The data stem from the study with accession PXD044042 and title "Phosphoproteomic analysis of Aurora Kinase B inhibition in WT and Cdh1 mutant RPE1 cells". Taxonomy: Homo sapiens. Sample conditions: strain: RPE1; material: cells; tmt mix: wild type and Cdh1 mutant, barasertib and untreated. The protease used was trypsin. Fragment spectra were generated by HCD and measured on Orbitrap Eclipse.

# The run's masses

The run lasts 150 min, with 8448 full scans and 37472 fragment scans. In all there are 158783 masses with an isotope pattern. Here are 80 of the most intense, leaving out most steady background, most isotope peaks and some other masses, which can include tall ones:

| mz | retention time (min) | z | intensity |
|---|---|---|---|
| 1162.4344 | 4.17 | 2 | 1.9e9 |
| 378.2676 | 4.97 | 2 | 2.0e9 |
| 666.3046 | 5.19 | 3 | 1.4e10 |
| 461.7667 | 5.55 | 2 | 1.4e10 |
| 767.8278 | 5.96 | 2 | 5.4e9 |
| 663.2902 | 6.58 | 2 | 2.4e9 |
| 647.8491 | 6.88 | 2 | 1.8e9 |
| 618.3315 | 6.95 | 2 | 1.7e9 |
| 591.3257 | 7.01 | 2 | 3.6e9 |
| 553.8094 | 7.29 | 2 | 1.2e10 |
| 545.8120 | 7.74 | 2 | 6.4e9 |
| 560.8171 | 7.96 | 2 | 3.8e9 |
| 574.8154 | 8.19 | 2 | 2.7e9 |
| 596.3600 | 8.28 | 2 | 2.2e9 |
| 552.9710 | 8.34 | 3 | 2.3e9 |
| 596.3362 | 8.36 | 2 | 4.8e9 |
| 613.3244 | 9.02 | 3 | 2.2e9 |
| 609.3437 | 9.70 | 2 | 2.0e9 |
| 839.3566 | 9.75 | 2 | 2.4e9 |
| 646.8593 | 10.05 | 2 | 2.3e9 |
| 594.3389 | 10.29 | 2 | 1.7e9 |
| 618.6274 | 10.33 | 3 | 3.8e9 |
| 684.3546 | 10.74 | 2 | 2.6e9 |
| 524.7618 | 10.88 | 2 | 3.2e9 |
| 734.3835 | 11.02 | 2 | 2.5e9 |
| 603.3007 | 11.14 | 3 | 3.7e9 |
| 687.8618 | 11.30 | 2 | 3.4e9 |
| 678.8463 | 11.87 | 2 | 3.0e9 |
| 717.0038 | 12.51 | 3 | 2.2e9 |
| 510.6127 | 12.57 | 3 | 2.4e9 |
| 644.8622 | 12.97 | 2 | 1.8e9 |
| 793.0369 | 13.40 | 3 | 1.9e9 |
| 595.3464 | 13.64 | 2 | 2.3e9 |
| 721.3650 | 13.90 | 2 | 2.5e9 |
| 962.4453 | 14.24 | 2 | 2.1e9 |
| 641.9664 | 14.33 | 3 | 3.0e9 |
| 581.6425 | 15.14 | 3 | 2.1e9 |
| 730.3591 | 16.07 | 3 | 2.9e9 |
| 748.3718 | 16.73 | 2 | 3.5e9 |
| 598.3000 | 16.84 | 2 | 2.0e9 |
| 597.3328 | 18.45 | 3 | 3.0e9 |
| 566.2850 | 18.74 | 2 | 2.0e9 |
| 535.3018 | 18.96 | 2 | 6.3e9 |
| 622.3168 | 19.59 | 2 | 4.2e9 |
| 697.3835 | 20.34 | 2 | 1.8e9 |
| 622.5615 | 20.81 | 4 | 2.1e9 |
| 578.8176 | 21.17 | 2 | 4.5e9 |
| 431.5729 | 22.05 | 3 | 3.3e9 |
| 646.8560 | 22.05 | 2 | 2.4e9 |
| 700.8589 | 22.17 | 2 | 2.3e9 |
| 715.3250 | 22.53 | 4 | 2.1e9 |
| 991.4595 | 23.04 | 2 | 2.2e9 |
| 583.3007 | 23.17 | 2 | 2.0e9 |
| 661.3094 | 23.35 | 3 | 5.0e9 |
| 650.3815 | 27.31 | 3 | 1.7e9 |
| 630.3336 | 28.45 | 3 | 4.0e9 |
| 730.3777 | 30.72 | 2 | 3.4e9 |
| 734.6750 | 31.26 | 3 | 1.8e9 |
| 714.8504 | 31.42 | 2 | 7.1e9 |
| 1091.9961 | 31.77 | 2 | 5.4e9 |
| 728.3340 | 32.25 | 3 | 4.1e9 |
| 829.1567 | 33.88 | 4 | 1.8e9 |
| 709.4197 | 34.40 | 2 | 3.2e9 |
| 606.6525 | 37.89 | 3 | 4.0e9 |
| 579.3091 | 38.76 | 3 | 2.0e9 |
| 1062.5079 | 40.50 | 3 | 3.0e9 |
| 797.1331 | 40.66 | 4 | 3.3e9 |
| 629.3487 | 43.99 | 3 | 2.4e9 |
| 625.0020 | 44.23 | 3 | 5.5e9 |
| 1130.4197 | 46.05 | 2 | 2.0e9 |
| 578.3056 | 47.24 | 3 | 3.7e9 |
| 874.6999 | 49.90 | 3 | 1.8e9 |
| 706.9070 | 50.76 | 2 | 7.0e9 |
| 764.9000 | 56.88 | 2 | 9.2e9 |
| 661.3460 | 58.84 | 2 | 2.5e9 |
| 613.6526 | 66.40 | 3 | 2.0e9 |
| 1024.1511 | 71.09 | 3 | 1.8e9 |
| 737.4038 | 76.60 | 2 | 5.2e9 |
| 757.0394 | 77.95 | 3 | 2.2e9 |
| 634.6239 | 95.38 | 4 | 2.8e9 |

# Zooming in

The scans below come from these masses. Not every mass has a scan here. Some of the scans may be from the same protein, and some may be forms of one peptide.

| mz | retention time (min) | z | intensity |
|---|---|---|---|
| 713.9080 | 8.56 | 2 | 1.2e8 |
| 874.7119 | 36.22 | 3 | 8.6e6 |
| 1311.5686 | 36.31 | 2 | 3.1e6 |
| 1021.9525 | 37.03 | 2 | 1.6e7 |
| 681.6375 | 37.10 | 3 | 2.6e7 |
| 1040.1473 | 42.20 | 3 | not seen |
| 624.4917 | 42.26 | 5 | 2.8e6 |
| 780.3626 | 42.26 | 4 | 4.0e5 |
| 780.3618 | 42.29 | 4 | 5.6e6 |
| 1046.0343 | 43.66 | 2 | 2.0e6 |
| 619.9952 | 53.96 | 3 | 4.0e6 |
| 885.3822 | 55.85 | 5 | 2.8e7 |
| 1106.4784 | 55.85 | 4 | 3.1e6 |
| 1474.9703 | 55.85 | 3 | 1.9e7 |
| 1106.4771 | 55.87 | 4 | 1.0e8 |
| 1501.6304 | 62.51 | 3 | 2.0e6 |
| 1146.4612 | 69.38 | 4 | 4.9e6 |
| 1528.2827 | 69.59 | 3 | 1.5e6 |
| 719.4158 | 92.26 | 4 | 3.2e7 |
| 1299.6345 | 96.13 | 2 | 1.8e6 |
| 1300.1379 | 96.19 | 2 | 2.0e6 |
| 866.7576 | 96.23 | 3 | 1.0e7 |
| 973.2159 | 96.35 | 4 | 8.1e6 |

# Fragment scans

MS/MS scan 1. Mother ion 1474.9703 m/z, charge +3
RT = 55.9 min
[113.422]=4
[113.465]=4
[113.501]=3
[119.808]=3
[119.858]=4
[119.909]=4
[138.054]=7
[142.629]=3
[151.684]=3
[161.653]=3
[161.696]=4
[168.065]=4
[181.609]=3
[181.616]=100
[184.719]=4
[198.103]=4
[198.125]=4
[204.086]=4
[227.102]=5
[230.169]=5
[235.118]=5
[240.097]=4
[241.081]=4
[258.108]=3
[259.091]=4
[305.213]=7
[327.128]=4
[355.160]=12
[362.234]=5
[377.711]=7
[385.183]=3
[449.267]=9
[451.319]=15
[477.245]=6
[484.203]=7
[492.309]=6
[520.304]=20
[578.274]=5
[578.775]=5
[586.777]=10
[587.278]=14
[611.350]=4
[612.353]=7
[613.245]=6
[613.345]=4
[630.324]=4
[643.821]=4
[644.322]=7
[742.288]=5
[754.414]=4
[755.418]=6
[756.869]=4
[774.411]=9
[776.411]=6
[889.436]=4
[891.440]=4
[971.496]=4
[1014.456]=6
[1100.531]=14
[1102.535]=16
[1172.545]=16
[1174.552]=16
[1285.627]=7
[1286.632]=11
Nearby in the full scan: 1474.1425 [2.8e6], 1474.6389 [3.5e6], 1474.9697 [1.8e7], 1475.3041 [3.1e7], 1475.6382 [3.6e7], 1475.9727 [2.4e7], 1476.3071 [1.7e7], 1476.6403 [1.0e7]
Suggested sequence: (+304.21)-GSAPHSESDLPEQEEEILGS(+79.97)DDDEQEDPNDYC(+57.02)K(+304.21) (confidence 90%)
Peaks accounted for:
451.319,y1
611.350,y2
774.411,y3
889.436,y4
1100.531,y6
362.234,b1
449.267,b2
520.304,b3
754.414,b5
377.711,b5++
1172.545,b9
586.777,b9++
1285.627,b10
492.309,a3
327.128,int(DPN)
355.160,int(PEQ)
484.203,int(PEQE)
613.245,int(PEQEE)
742.288,int(PEQEEE)
305.213,whole tag
587.278,b9++ M+1
1286.632,b10 M+1

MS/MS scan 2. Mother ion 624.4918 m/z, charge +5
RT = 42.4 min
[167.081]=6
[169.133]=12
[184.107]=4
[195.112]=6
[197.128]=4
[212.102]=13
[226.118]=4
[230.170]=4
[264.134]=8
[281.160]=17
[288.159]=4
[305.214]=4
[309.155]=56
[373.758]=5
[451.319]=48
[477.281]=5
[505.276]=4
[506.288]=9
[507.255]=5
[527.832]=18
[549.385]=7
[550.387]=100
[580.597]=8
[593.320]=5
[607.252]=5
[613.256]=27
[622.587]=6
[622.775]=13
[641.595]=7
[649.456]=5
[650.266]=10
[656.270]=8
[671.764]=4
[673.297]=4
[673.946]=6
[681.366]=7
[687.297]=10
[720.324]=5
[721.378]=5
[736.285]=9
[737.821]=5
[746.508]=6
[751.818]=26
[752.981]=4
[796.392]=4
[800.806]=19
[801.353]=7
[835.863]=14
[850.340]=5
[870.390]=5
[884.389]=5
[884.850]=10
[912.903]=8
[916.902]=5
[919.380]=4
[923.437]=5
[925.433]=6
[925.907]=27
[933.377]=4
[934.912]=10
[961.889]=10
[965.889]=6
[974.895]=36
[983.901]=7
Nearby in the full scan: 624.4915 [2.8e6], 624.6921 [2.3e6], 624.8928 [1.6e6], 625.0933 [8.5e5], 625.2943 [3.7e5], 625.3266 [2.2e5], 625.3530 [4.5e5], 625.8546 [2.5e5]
Suggested sequence: (+304.21)-SNSQSDS(+79.97)HDEEVS(+79.97)PTPPNPVVK(+304.21) (confidence 85%); else (+304.21)-SNSQSDS(+79.97)HDEEVSPT(+79.97)PPNPVVK(+304.21) (confidence 5%); else (+304.21)-SNSQS(+79.97)DSHDEEVS(+79.97)PTPPNPVVK(+304.21) (confidence 5%)
Too few site-determining ions to place the modification firmly.
Peaks accounted for, taking the likeliest candidate:
451.319,y1
550.387,y2
649.456,y3
746.508,y4
373.758,y4++
527.832,y7++
506.288,b2
593.320,b3
721.378,b4
923.437,b6
671.764,b9++
736.285,b10++
800.806,b11++
850.340,b12++
622.775,b9-H3PO4++
687.297,b10-H3PO4++
751.818,b11-H3PO4++
801.353,b12-H3PO4++
884.850,b13-H3PO4++
933.377,b14-H3PO4++
983.901,b15-H3PO4++
169.133,int(PV-CO)
184.107,int(PN-CO)
195.112,int(PP)
197.128,int(PV)
212.102,int(PN)
309.155,int(PPN)
505.276,int(PPNPV)
507.255,int(PTPPN)
305.214,whole tag

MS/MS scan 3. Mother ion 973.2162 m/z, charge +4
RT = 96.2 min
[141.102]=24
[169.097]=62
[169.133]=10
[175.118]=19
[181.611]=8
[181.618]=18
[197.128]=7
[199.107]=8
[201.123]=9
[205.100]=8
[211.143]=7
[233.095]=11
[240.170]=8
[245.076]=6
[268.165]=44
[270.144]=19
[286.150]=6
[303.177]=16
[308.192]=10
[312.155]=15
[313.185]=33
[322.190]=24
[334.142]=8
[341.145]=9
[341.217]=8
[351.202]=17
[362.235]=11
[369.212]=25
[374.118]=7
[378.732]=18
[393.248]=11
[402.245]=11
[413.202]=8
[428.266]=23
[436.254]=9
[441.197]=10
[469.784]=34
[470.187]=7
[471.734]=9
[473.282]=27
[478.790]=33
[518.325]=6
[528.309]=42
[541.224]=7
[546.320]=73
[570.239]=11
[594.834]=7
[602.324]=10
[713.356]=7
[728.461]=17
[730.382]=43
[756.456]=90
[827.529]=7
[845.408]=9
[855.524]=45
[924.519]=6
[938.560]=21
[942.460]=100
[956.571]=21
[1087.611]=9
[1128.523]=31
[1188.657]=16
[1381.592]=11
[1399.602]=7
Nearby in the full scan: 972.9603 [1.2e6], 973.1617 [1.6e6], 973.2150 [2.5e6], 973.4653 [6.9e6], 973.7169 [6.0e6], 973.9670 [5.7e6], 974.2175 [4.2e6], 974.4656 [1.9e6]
Suggested sequence: (+304.21)-GPSPLVTMTPAVPAVTPVDEESS(+79.97)DGEPDQEAVQR (confidence 35%); else (+304.21)-GPSPLVTMTPAVPAVTPVDEES(+79.97)SDGEPDQEAVQR (confidence 35%); else (+304.21)-GPSPLVTMTPAVPAVT(+79.97)PVDEESSDGEPDQEAVQR (confidence 25%)
Too few site-determining ions to place the modification firmly.
Peaks accounted for, taking the likeliest candidate:
175.118,y1
303.177,y2
402.245,y3
473.282,y4
602.324,y5
730.382,y6
845.408,y7
942.460,y8
471.734,y8++
1128.523,y10
362.235,b1
546.320,b3
756.456,b5
855.524,b6
956.571,b7
1087.611,b8
1188.657,b9
286.150,y2-NH3
713.356,y6-NH3
1399.602,y13-H3PO4
528.309,b3-H2O
938.560,b7-H2O
518.325,a3
728.461,a5
827.529,a6
141.102,int(PA-CO)
169.097,int(PA)
169.133,int(VP-CO)
197.128,int(VP)
199.107,int(TP)
201.123,int(VT)
205.100,int(TM-CO)
211.143,int(PL)
233.095,int(TM)
245.076,int(DE)
268.165,int(PAV)
270.144,int(TPA)
312.155,int(PVD)
334.142,int(TMT)
341.145,int(PDQ)
369.212,int(TPAV)
374.118,int(DEE)
413.202,int(TPVD)
436.254,int(PAVPA)
441.197,int(PVDE)
470.187,int(EPDQ)
541.224,int(PDQEA)
570.239,int(PVDEE)

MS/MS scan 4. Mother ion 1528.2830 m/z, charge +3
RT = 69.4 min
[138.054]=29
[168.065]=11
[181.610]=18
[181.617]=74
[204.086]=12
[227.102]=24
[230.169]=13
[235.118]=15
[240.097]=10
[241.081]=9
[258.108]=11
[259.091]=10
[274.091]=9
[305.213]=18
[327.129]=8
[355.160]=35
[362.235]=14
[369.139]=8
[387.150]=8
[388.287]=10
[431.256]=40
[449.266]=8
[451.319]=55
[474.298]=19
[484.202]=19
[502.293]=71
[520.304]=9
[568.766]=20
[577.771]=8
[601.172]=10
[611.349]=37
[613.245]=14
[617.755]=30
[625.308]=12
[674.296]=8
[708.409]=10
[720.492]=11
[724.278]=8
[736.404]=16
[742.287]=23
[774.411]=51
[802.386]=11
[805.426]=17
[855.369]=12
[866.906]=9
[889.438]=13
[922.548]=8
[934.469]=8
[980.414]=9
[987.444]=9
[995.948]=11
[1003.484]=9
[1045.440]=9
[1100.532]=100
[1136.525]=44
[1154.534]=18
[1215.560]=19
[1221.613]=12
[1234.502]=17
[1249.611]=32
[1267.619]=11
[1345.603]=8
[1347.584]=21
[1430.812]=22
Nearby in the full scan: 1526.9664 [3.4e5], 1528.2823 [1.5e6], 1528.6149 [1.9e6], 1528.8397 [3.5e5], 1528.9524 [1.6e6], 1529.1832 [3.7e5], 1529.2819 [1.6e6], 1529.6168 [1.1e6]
Suggested sequence: (+304.21)-GSAPHS(+79.97)ES(+79.97)DLPEQEEEILGS(+79.97)DDDEQEDPNDYC(+57.02)K(+304.21) (confidence 45%); else (+304.21)-GS(+79.97)APHS(+79.97)ESDLPEQEEEILGS(+79.97)DDDEQEDPNDYC(+57.02)K(+304.21) (confidence 25%); else (+304.21)-GS(+79.97)APHSES(+79.97)DLPEQEEEILGS(+79.97)DDDEQEDPNDYC(+57.02)K(+304.21) (confidence 15%)
Too few site-determining ions to place the modification firmly.
Peaks accounted for, taking the likeliest candidate:
451.319,y1
611.349,y2
774.411,y3
889.438,y4
1003.484,y5
1100.532,y6
1215.560,y7
362.235,b1
449.266,b2
520.304,b3
431.256,b2-H2O
502.293,b3-H2O
736.404,b5-H2O
1234.502,b9-H3PO4
617.755,b9-H3PO4++
1347.584,b10-H3PO4
674.296,b10-H3PO4++
980.414,b15-H3PO4++
227.102,int(PE)
235.118,int(PH)
240.097,int(EQ-H2O)
241.081,int(EE-H2O)
258.108,int(EQ)
259.091,int(EE)
327.129,int(DPN)
355.160,int(PEQ)
369.139,int(EQE-H2O)
387.150,int(EQE)
484.202,int(PEQE)
613.245,int(PEQEE)
742.287,int(PEQEEE)
305.213,whole tag

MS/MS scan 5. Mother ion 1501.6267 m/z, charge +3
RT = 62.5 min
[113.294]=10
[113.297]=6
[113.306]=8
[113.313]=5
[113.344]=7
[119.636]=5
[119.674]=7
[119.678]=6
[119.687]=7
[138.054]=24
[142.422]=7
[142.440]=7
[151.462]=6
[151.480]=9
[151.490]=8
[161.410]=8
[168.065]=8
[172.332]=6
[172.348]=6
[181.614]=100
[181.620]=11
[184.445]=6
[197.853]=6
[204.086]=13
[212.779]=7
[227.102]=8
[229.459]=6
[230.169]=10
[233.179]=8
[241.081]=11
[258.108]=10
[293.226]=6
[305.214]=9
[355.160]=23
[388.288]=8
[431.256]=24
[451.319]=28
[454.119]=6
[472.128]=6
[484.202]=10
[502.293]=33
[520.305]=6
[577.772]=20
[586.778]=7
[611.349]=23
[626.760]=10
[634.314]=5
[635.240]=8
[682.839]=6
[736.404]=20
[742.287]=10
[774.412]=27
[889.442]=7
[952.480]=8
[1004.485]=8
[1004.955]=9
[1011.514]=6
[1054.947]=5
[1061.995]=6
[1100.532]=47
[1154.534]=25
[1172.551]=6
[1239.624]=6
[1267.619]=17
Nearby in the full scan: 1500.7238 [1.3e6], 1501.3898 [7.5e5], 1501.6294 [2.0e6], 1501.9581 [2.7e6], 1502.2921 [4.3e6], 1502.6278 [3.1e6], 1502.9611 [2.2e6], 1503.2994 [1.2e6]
Compared with scan 1, this peptide measures about 79.97 Da heavier. Shared peaks include that scan's y1, y2, y3, y4 and y6. Moved by the same mass, divided by the ion's charge: scan 1's b9++ to 626.760.
Suggested sequence: (+304.21)-GS(+79.97)APHSESDLPEQEEEILGS(+79.97)DDDEQEDPNDYC(+57.02)K(+304.21) (confidence 70%); else (+304.21)-GSAPHS(+79.97)ESDLPEQEEEILGS(+79.97)DDDEQEDPNDYC(+57.02)K(+304.21) (confidence 15%)
Too few site-determining ions to place the modification firmly.
Peaks accounted for, taking the likeliest candidate:
451.319,y1
611.349,y2
774.412,y3
889.442,y4
1100.532,y6
626.760,b9++
431.256,b2-H3PO4
502.293,b3-H3PO4
736.404,b5-H3PO4
952.480,b7-H3PO4
1154.534,b9-H3PO4
577.772,b9-H3PO4++
1267.619,b10-H3PO4
634.314,b10-H3PO4++
682.839,b11-H3PO4++
1004.955,b16-H3PO4++
355.160,int(PEQ)
484.202,int(PEQE)
742.287,int(PEQEEE)
305.214,whole tag

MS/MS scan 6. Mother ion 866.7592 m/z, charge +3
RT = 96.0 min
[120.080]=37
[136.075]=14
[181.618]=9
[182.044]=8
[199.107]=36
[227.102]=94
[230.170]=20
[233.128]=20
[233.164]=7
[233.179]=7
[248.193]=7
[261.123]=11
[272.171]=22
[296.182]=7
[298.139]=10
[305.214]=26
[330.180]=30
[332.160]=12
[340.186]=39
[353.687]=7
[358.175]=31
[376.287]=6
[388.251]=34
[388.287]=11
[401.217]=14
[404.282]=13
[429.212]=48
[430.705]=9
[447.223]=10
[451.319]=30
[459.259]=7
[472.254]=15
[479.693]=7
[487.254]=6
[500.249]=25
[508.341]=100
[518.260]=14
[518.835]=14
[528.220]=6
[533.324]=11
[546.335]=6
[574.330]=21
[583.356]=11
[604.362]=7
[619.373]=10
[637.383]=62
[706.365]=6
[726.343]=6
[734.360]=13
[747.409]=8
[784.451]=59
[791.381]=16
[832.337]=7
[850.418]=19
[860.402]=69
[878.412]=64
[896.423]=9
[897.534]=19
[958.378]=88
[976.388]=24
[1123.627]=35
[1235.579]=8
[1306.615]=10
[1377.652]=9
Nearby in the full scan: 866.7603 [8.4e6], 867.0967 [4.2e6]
Suggested sequence: (+304.21)-T(+79.97)WC(+57.02)GSPPYAAPELFEGK(+304.21) (confidence 99%)
Peaks accounted for:
451.319,y1
508.341,y2
637.383,y3
784.451,y4
897.534,y5
1123.627,y7
832.337,b3
976.388,b5
619.373,y3-H2O
574.330,b2-H3PO4
734.360,b3-H3PO4
791.381,b4-H3PO4
878.412,b5-H3PO4
958.378,b5-H2O
1235.579,b8-H3PO4
1306.615,b9-H3PO4
1377.652,b10-H3PO4
199.107,int(PE-CO)
227.102,int(PE)
233.128,int(PY-CO)
261.123,int(PY)
298.139,int(APE)
332.160,int(PYA)
340.186,int(PEL)
358.175,int(PPY)
429.212,int(PPYA)
447.223,int(LFEG)
487.254,int(PELF)
500.249,int(PPYAA)
120.080,imm F
136.075,imm Y
305.214,whole tag

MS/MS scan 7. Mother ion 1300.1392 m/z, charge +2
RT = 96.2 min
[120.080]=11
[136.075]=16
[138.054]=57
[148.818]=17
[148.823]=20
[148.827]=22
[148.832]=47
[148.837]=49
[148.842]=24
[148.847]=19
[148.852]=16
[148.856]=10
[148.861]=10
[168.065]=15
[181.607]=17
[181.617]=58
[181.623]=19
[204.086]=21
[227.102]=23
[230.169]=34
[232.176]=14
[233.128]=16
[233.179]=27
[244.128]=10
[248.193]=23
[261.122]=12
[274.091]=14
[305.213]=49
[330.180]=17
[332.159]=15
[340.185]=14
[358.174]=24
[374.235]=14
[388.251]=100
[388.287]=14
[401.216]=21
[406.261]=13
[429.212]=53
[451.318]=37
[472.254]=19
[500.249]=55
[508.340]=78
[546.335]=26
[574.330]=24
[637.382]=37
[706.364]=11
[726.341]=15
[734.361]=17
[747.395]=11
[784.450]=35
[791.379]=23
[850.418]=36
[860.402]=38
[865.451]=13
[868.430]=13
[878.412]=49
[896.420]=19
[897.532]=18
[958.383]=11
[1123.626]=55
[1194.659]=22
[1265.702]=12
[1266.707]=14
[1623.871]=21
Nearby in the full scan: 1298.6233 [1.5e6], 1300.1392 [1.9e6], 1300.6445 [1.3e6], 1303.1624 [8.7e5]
Suggested sequence: (+304.21)-T(+79.97)WC(+57.02)GSPPYAAPELFEGK(+304.21) via the M+1 peak (confidence 95%)
Peaks accounted for:
451.318,y1
508.340,y2
637.382,y3
784.450,y4
897.532,y5
1123.626,y7
1194.659,y8
1265.702,y9
574.330,b2-H3PO4
734.361,b3-H3PO4
791.379,b4-H3PO4
878.412,b5-H3PO4
958.383,b5-H2O
332.159,int(PYA)
340.185,int(PEL)
358.174,int(PPY)
429.212,int(PPYA)
500.249,int(PPYAA)
120.080,imm F
136.075,imm Y
305.213,whole tag
1266.707,y9 M+1

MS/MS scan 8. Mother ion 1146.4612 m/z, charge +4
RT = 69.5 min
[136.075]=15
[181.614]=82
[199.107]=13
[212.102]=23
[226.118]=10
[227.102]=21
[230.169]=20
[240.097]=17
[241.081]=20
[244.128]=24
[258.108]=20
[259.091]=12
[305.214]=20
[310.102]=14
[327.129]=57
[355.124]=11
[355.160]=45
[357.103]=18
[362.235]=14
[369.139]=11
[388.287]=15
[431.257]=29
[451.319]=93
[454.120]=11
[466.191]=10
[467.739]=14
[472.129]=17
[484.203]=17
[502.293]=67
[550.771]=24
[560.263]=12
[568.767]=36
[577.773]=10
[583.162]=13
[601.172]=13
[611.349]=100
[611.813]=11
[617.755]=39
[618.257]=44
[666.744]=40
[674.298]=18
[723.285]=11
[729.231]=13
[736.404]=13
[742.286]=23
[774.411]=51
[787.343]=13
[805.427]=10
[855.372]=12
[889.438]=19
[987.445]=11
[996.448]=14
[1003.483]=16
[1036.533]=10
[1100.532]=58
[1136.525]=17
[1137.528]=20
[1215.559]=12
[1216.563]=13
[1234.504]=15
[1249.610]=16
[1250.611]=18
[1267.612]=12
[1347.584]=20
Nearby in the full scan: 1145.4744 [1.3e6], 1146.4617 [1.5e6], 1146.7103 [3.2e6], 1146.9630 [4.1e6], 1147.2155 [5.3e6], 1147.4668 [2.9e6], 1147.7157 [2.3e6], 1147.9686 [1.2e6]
Against scan 1, the neutral mass is about 159.93 Da heavier. Recurring here: scan 1's b1, y1, y2, y3, y4 and y6. Shifted by that mass, divided by the ion's charge: that scan's b9++ to 666.744.
Suggested sequence: (+304.21)-GS(+79.97)APHS(+79.97)ESDLPEQEEEILGS(+79.97)DDDEQEDPNDYC(+57.02)K(+304.21) (confidence 50%); else (+304.21)-GS(+79.97)APHSES(+79.97)DLPEQEEEILGS(+79.97)DDDEQEDPNDYC(+57.02)K(+304.21) (confidence 35%)
Too few site-determining ions to place the modification firmly.
Peaks accounted for, taking the likeliest candidate:
451.319,y1
611.349,y2
774.411,y3
889.438,y4
1003.483,y5
1100.532,y6
550.771,y6++
1215.559,y7
362.235,b1
666.744,b9++
723.285,b10++
431.257,b2-H3PO4
502.293,b3-H3PO4
736.404,b5-H3PO4
1234.504,b9-H3PO4
617.755,b9-H3PO4++
1347.584,b10-H3PO4
674.298,b10-H3PO4++
787.343,b12-H3PO4++
199.107,int(PE-CO)
212.102,int(PN)
227.102,int(PE)
240.097,int(EQ-H2O)
241.081,int(EE-H2O)
258.108,int(EQ)
259.091,int(EE)
327.129,int(DPN)
355.160,int(PEQ)
484.203,int(PEQE)
742.286,int(PEQEEE)
136.075,imm Y
305.214,whole tag
618.257,b9-H3PO4++ M+1
1216.563,y7 M+1

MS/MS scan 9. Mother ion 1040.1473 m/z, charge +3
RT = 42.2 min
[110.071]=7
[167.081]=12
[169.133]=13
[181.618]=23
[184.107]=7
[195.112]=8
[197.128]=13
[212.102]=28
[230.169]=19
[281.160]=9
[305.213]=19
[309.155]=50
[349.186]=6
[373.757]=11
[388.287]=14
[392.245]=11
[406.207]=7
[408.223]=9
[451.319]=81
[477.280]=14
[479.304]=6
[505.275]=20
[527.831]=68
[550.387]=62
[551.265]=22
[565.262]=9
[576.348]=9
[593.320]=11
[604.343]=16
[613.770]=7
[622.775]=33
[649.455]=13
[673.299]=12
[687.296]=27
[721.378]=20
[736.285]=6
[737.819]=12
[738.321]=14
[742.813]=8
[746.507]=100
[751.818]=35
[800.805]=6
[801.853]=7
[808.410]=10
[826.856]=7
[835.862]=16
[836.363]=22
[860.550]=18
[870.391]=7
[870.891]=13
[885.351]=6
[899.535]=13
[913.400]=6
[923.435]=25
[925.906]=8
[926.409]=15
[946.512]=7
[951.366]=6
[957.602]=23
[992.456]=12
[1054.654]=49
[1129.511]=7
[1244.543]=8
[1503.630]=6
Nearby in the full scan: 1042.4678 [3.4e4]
Same neutral mass as scan 2, in a different charge state and at about the same time. The peaks in common include that scan's b10++, b11++, y1, y2, y3, y4, y4++ and y7++.
Suggested sequence: (+304.21)-SNSQSDS(+79.97)HDEEVS(+79.97)PTPPNPVVK(+304.21) (confidence 65%); else (+304.21)-SNSQSDS(+79.97)HDEEVSPT(+79.97)PPNPVVK(+304.21) (confidence 35%)
Too few site-determining ions to place the modification firmly.
Peaks accounted for, taking the likeliest candidate:
451.319,y1
550.387,y2
649.455,y3
746.507,y4
373.757,y4++
860.550,y5
957.602,y6
479.304,y6++
1054.654,y7
527.831,y7++
392.245,b1
593.320,b3
721.378,b4
808.410,b5
923.435,b6
736.285,b10++
800.805,b11++
992.456,b7-H3PO4
1129.511,b8-H3PO4
565.262,b8-H3PO4++
1244.543,b9-H3PO4
622.775,b9-H3PO4++
687.296,b10-H3PO4++
751.818,b11-H3PO4++
169.133,int(PV-CO)
184.107,int(PN-CO)
195.112,int(PP)
197.128,int(PV)
212.102,int(PN)
309.155,int(PPN)
406.207,int(PPNP)
408.223,int(PNPV)
505.275,int(PPNPV)
604.343,int(PPNPVV)
110.071,imm H
305.213,whole tag

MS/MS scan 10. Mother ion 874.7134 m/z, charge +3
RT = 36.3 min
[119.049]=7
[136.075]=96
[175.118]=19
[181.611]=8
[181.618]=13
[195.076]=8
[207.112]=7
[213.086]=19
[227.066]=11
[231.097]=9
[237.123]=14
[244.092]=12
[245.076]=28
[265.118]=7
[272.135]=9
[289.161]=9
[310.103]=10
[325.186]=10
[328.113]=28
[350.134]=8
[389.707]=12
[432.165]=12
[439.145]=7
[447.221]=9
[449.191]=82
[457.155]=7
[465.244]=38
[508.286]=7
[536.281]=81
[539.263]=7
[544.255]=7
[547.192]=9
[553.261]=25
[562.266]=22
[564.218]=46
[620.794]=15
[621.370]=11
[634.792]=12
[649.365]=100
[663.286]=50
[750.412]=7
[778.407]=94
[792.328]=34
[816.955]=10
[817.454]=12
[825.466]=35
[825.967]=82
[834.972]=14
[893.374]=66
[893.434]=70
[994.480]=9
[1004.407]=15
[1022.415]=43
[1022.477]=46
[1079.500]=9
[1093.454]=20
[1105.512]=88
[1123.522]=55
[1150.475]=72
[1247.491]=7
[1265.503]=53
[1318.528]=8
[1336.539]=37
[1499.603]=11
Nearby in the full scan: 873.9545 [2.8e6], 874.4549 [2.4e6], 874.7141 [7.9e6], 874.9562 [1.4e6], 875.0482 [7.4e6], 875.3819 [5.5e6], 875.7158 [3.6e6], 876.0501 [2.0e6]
Suggested sequence: (+304.21)-C(+57.02)ALEDETYADGAETEVDC(+57.02)NR (confidence 99%)
Peaks accounted for:
175.118,y1
289.161,y2
449.191,y3
564.218,y4
663.286,y5
792.328,y6
893.374,y7
1022.415,y8
1093.454,y9
1150.475,y10
1265.503,y11
1336.539,y12
1499.603,y13
465.244,b1
536.281,b2
649.365,b3
778.407,b4
893.434,b5
1022.477,b6
1123.522,b7
272.135,y2-NH3
432.165,y3-NH3
547.192,y4-NH3
1004.407,y8-H2O
1247.491,y11-H2O
1318.528,y12-H2O
1105.512,b7-H2O
508.286,a2
621.370,a3
750.412,a4
994.480,a6
213.086,int(ET-H2O)
227.066,int(ED-H2O)
231.097,int(ET)
237.123,int(TY-CO)
244.092,int(ADG)
245.076,int(ED)
265.118,int(TY)
350.134,int(YAD)
136.075,imm Y

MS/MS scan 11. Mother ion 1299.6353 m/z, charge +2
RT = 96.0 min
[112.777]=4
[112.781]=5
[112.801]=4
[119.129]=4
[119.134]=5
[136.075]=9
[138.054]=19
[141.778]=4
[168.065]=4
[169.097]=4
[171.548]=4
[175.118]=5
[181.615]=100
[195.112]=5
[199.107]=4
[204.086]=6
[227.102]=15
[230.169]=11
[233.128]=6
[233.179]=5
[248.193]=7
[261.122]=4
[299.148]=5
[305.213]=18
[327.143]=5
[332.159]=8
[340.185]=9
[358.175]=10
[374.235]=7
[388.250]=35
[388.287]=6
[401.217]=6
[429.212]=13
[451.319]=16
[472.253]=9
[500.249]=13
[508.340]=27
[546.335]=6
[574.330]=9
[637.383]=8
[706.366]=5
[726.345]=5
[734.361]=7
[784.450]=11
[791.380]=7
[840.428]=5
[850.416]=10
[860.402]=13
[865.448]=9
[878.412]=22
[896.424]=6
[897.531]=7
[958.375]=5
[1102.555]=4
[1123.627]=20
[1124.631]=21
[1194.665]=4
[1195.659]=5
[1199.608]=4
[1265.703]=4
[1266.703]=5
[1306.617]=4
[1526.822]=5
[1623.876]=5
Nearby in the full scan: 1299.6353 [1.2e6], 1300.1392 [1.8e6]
Same neutral mass as scan 6, at another charge and at about the same time. The peaks in common include scan 6's y1, y2, y3, y4, y5 and y7.
Suggested sequence: (+304.21)-T(+79.97)WC(+57.02)GSPPYAAPELFEGK(+304.21) (confidence 99%)
Peaks accounted for:
451.319,y1
508.340,y2
637.383,y3
784.450,y4
897.531,y5
1123.627,y7
1194.665,y8
1265.703,y9
574.330,b2-H3PO4
734.361,b3-H3PO4
791.380,b4-H3PO4
878.412,b5-H3PO4
958.375,b5-H2O
1306.617,b9-H3PO4
332.159,int(PYA)
340.185,int(PEL)
358.175,int(PPY)
429.212,int(PPYA)
500.249,int(PPYAA)
136.075,imm Y
305.213,whole tag
1124.631,y7 M+1
1195.659,y8 M+1
1266.703,y9 M+1

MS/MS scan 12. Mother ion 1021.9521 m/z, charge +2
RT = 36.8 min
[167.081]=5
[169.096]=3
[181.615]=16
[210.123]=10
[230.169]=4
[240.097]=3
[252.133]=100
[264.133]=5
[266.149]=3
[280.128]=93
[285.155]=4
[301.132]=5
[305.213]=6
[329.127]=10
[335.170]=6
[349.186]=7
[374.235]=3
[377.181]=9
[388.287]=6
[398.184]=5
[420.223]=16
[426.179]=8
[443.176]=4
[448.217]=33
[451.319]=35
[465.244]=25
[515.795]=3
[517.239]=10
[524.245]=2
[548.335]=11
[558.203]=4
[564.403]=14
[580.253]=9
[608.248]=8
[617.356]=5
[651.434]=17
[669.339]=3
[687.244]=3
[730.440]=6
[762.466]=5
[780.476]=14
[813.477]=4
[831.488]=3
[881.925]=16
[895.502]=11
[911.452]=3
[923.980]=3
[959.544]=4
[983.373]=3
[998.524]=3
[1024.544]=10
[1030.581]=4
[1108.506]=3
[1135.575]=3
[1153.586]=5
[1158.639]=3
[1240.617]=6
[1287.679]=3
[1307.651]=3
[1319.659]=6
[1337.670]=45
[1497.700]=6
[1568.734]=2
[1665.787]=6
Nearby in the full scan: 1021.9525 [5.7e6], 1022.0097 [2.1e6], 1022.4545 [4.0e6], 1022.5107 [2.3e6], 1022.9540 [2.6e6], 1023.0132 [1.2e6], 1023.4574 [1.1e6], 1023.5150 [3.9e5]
Suggested sequence: (+42.01)-AS(+79.97)PPAC(+57.02)PSEEDESLK(+304.21) (confidence 99%)
Peaks accounted for:
451.319,y1
564.403,y2
651.434,y3
780.476,y4
895.502,y5
1024.544,y6
1153.586,y7
1240.617,y8
1337.670,y9
669.339,y9++
1497.700,y10
1568.734,y11
1665.787,y12
881.925,y13++
762.466,y4-H2O
1135.575,y7-H2O
1319.659,y9-H2O
280.128,b3-H3PO4
377.181,b4-H3PO4
448.217,b5-H3PO4
608.248,b6-H3PO4
169.096,int(PA)
266.149,int(PPA)
329.127,int(PAC(+57.02))
426.179,int(PPAC(+57.02))
443.176,int(PSEE)
558.203,int(PSEED)
687.244,int(PSEEDE)
305.213,whole tag

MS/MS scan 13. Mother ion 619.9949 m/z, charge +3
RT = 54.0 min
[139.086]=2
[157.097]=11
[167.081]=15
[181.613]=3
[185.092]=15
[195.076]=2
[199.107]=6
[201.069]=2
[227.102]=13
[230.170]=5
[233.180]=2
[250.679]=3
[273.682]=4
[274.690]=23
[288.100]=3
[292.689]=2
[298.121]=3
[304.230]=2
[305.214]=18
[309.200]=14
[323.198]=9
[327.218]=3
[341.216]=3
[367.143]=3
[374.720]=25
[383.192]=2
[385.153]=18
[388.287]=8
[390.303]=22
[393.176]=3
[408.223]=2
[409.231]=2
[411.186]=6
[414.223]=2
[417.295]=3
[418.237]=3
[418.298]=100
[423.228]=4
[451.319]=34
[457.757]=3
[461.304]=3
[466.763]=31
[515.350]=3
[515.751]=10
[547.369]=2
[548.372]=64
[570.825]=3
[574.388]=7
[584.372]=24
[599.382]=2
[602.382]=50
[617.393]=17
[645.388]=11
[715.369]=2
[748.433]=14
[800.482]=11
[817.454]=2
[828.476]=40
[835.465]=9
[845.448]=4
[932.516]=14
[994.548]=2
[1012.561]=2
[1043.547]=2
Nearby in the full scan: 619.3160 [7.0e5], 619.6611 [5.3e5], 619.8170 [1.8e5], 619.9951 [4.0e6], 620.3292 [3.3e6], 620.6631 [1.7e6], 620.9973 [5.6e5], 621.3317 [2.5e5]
Suggested sequence: (+304.21)-LPSPEPSMS(+79.97)PK(+304.21) (confidence 99%)
Peaks accounted for:
451.319,y1
548.372,y2
274.690,y2++
715.369,y3
515.751,y6++
418.298,b1
515.350,b2
602.382,b3
828.476,b5
1012.561,b7
617.393,y3-H3PO4
309.200,y3-H3PO4++
748.433,y4-H3PO4
374.720,y4-H3PO4++
835.465,y5-H3PO4
418.237,y5-H3PO4++
932.516,y6-H3PO4
466.763,y6-H3PO4++
584.372,b3-H2O
994.548,b7-H2O
390.303,a1
574.388,a3
800.482,a5
157.097,int(PS-CO)
167.081,int(PS-H2O)
185.092,int(PS)
199.107,int(PE-CO)
227.102,int(PE)
411.186,int(PSPE)
305.214,whole tag

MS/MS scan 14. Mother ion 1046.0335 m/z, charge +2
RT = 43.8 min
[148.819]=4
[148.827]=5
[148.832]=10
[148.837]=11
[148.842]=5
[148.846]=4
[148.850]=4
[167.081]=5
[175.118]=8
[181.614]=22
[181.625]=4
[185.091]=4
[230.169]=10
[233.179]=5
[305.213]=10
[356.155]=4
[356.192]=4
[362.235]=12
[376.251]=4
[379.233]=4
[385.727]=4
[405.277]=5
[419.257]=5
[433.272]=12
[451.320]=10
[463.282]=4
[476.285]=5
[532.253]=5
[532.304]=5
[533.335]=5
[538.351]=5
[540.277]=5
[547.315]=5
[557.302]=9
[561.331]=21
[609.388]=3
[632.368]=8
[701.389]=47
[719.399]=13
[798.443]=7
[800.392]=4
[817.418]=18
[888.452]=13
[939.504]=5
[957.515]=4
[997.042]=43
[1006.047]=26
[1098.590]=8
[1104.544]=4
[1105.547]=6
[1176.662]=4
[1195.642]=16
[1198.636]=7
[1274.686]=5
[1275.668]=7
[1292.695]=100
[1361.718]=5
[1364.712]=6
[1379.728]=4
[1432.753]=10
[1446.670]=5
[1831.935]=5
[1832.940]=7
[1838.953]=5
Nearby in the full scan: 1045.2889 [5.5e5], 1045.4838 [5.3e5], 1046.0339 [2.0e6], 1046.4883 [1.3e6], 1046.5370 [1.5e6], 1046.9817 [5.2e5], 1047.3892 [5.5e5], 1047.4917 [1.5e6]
Suggested sequence: (+304.21)-GAQAS(+79.97)PPPIAPYPSPTR (confidence 99%)
Peaks accounted for:
175.118,y1
557.302,y5
817.418,y7
888.452,y8
1098.590,y10
1195.642,y11
1292.695,y12
362.235,b1
433.272,b2
561.331,b3
632.368,b4
356.192,y3-NH3
540.277,y5-NH3
800.392,y7-NH3
1274.686,y12-H2O
1275.668,y12-NH3
1361.718,y13-H3PO4
1432.753,y14-H3PO4
701.389,b5-H3PO4
798.443,b6-H3PO4
1176.662,b10-H3PO4
405.277,a2
533.335,a3
997.042,prec-H3PO4++
167.081,int(PS-H2O)
185.091,int(PS)
379.233,int(PPIA)
476.285,int(PPPIA)
305.213,whole tag

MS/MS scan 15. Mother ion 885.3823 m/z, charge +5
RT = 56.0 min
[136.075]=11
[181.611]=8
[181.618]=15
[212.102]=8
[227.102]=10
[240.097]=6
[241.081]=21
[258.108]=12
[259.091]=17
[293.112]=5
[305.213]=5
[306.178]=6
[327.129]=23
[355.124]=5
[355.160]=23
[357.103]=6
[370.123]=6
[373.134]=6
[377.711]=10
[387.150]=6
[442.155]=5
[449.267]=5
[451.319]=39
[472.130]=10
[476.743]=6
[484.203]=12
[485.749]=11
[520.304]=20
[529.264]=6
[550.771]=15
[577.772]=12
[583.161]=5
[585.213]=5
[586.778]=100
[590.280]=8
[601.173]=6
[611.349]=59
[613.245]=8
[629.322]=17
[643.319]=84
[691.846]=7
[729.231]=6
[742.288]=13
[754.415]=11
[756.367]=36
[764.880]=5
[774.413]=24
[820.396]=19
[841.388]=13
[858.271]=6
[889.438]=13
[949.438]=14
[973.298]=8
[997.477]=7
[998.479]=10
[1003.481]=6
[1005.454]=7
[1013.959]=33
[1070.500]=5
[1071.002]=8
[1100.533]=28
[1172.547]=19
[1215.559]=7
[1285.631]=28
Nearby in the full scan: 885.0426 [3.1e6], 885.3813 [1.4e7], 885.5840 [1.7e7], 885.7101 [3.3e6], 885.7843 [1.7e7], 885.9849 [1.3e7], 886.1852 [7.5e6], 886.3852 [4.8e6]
The same neutral mass as scan 1, in a different charge state and at about the same time. The peaks in common include scan 1's b9, b9++, b10, y1, y2, y3, y4 and y6.
Suggested sequence: (+304.21)-GSAPHSESDLPEQEEEILGS(+79.97)DDDEQEDPNDYC(+57.02)K(+304.21) (confidence 99%)
Peaks accounted for:
451.319,y1
611.349,y2
306.178,y2++
774.413,y3
889.438,y4
1003.481,y5
1100.533,y6
550.771,y6++
1215.559,y7
449.267,b2
520.304,b3
754.415,b5
377.711,b5++
485.749,b7++
529.264,b8++
1172.547,b9
586.778,b9++
1285.631,b10
643.319,b10++
691.846,b11++
756.367,b12++
820.396,b13++
949.438,b15++
1013.959,b16++
1070.500,b17++
476.743,b7-H2O++
577.772,b9-H2O++
1005.454,b16-NH3++
212.102,int(PN)
227.102,int(PE)
240.097,int(EQ-H2O)
241.081,int(EE-H2O)
258.108,int(EQ)
259.091,int(EE)
327.129,int(DPN)
355.124,int(DEQ-H2O)
355.160,int(PEQ)
373.134,int(DEQ)
387.150,int(EQE)
442.155,int(DPND)
484.203,int(PEQE)
613.245,int(PEQEE)
742.288,int(PEQEEE)
136.075,imm Y
305.213,whole tag
1071.002,b17++ M+1

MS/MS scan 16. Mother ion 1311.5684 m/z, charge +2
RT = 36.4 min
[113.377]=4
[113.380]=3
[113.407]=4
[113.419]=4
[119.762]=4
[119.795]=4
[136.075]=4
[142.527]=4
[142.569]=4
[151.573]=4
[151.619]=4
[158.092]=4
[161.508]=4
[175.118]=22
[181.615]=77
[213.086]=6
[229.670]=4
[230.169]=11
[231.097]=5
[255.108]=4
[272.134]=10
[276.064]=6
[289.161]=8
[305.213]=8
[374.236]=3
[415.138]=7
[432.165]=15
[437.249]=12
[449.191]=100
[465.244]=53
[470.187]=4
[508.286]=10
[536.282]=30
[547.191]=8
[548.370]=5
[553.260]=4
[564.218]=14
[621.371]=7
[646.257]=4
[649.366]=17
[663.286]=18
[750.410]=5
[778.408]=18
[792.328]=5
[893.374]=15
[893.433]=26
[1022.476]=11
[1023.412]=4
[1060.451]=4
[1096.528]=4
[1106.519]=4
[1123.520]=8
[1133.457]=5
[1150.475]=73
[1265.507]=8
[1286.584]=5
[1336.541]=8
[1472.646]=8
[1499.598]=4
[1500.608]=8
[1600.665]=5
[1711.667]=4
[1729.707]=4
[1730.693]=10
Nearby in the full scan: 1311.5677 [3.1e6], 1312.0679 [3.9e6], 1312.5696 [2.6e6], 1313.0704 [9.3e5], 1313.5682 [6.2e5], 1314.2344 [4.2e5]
Same neutral mass as scan 10, at another charge and at about the same time. The peaks in common include that scan's y4, y5, y6, y7, y10, y11, y12 and y13.
Suggested sequence: (+304.21)-C(+57.02)ALEDETYADGAETEVDC(+57.02)NR (confidence 99%)
Peaks accounted for:
175.118,y1
289.161,y2
449.191,y3
564.218,y4
663.286,y5
792.328,y6
893.374,y7
1150.475,y10
1265.507,y11
1336.541,y12
1499.598,y13
1600.665,y14
1729.707,y15
465.244,b1
536.282,b2
649.366,b3
778.408,b4
893.433,b5
1022.476,b6
1123.520,b7
1286.584,b8
1472.646,b10
158.092,y1-NH3
272.134,y2-NH3
432.165,y3-NH3
547.191,y4-NH3
646.257,y5-NH3
1133.457,y10-NH3
1711.667,y15-H2O
437.249,a1
508.286,a2
621.371,a3
750.410,a4
213.086,int(ET-H2O)
231.097,int(ET)
276.064,int(DC(+57.02))
136.075,imm Y
305.213,whole tag

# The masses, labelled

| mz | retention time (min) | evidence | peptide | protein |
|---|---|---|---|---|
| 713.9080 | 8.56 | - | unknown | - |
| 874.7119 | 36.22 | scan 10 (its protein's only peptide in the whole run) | (+304.21)-C(+57.02)ALEDETYADGAETEVDC(+57.02)NR | FSTL1 (rests on one peptide) |
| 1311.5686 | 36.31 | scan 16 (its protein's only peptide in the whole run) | (+304.21)-C(+57.02)ALEDETYADGAETEVDC(+57.02)NR | FSTL1 (rests on one peptide) |
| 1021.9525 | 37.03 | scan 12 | (+42.01)-AS(+79.97)PPAC(+57.02)PSEEDESLK(+304.21) | PRKAR1B |
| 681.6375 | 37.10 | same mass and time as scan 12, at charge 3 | (+42.01)-AS(+79.97)PPAC(+57.02)PSEEDESLK(+304.21) | PRKAR1B |
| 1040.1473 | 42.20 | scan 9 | (+304.21)-SNSQSDS(+79.97)HDEEVS(+79.97)PTPPNPVVK(+304.21) (site uncertain) | PRKAR1B |
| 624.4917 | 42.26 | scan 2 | (+304.21)-SNSQSDS(+79.97)HDEEVS(+79.97)PTPPNPVVK(+304.21) (site uncertain) | PRKAR1B |
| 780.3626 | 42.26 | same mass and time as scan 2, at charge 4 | (+304.21)-SNSQSDS(+79.97)HDEEVS(+79.97)PTPPNPVVK(+304.21) (site uncertain) | PRKAR1B |
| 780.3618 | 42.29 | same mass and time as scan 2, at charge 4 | (+304.21)-SNSQSDS(+79.97)HDEEVS(+79.97)PTPPNPVVK(+304.21) (site uncertain) | PRKAR1B |
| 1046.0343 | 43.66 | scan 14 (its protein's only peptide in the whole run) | (+304.21)-GAQAS(+79.97)PPPIAPYPSPTR | IKBKE (rests on one peptide) |
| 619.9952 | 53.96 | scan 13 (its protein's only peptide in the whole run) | (+304.21)-LPSPEPSMS(+79.97)PK(+304.21) | CCP110 (rests on one peptide) |
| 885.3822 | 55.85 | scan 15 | (+304.21)-GSAPHSESDLPEQEEEILGS(+79.97)DDDEQEDPNDYC(+57.02)K(+304.21) | SRPK1 |
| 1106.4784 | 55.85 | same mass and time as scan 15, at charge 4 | (+304.21)-GSAPHSESDLPEQEEEILGS(+79.97)DDDEQEDPNDYC(+57.02)K(+304.21) | SRPK1 |
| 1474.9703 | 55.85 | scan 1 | (+304.21)-GSAPHSESDLPEQEEEILGS(+79.97)DDDEQEDPNDYC(+57.02)K(+304.21) | SRPK1 |
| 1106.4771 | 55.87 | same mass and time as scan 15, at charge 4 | (+304.21)-GSAPHSESDLPEQEEEILGS(+79.97)DDDEQEDPNDYC(+57.02)K(+304.21) | SRPK1 |
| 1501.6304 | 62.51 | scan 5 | (+304.21)-GS(+79.97)APHSESDLPEQEEEILGS(+79.97)DDDEQEDPNDYC(+57.02)K(+304.21) (site uncertain) | SRPK1 |
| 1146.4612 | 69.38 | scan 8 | (+304.21)-GS(+79.97)APHS(+79.97)ESDLPEQEEEILGS(+79.97)DDDEQEDPNDYC(+57.02)K(+304.21) (site uncertain) | SRPK1 |
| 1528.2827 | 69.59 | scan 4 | (+304.21)-GSAPHS(+79.97)ES(+79.97)DLPEQEEEILGS(+79.97)DDDEQEDPNDYC(+57.02)K(+304.21) (site uncertain) | SRPK1 |
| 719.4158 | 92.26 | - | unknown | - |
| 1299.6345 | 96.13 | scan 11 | (+304.21)-T(+79.97)WC(+57.02)GSPPYAAPELFEGK(+304.21) | SIK3 (or a close relative) |
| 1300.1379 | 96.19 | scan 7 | (+304.21)-T(+79.97)WC(+57.02)GSPPYAAPELFEGK(+304.21) via the M+1 peak | SIK3 (or a close relative) |
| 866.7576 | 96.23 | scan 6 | (+304.21)-T(+79.97)WC(+57.02)GSPPYAAPELFEGK(+304.21) | SIK3 (or a close relative) |
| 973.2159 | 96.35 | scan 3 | (+304.21)-GPSPLVTMTPAVPAVTPVDEESS(+79.97)DGEPDQEAVQR (site uncertain) | SIK3 |

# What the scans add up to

- Scans 2, 9 and 12: 2 peptides of cAMP-dependent protein kinase type I-beta regulatory subunit (PRKAR1B, P31321). These scans cover residues 2-16 and 71-92 of its 381 residues.
- Scans 3, 6, 7 and 11: 2 peptides of Isoform 4 of Serine/threonine-protein kinase SIK3 (SIK3, Q9Y2K2-8). These scans cover residues 221-237 and 522-555 of its 1261 residues. 1 of the peptides could also come from a close relative.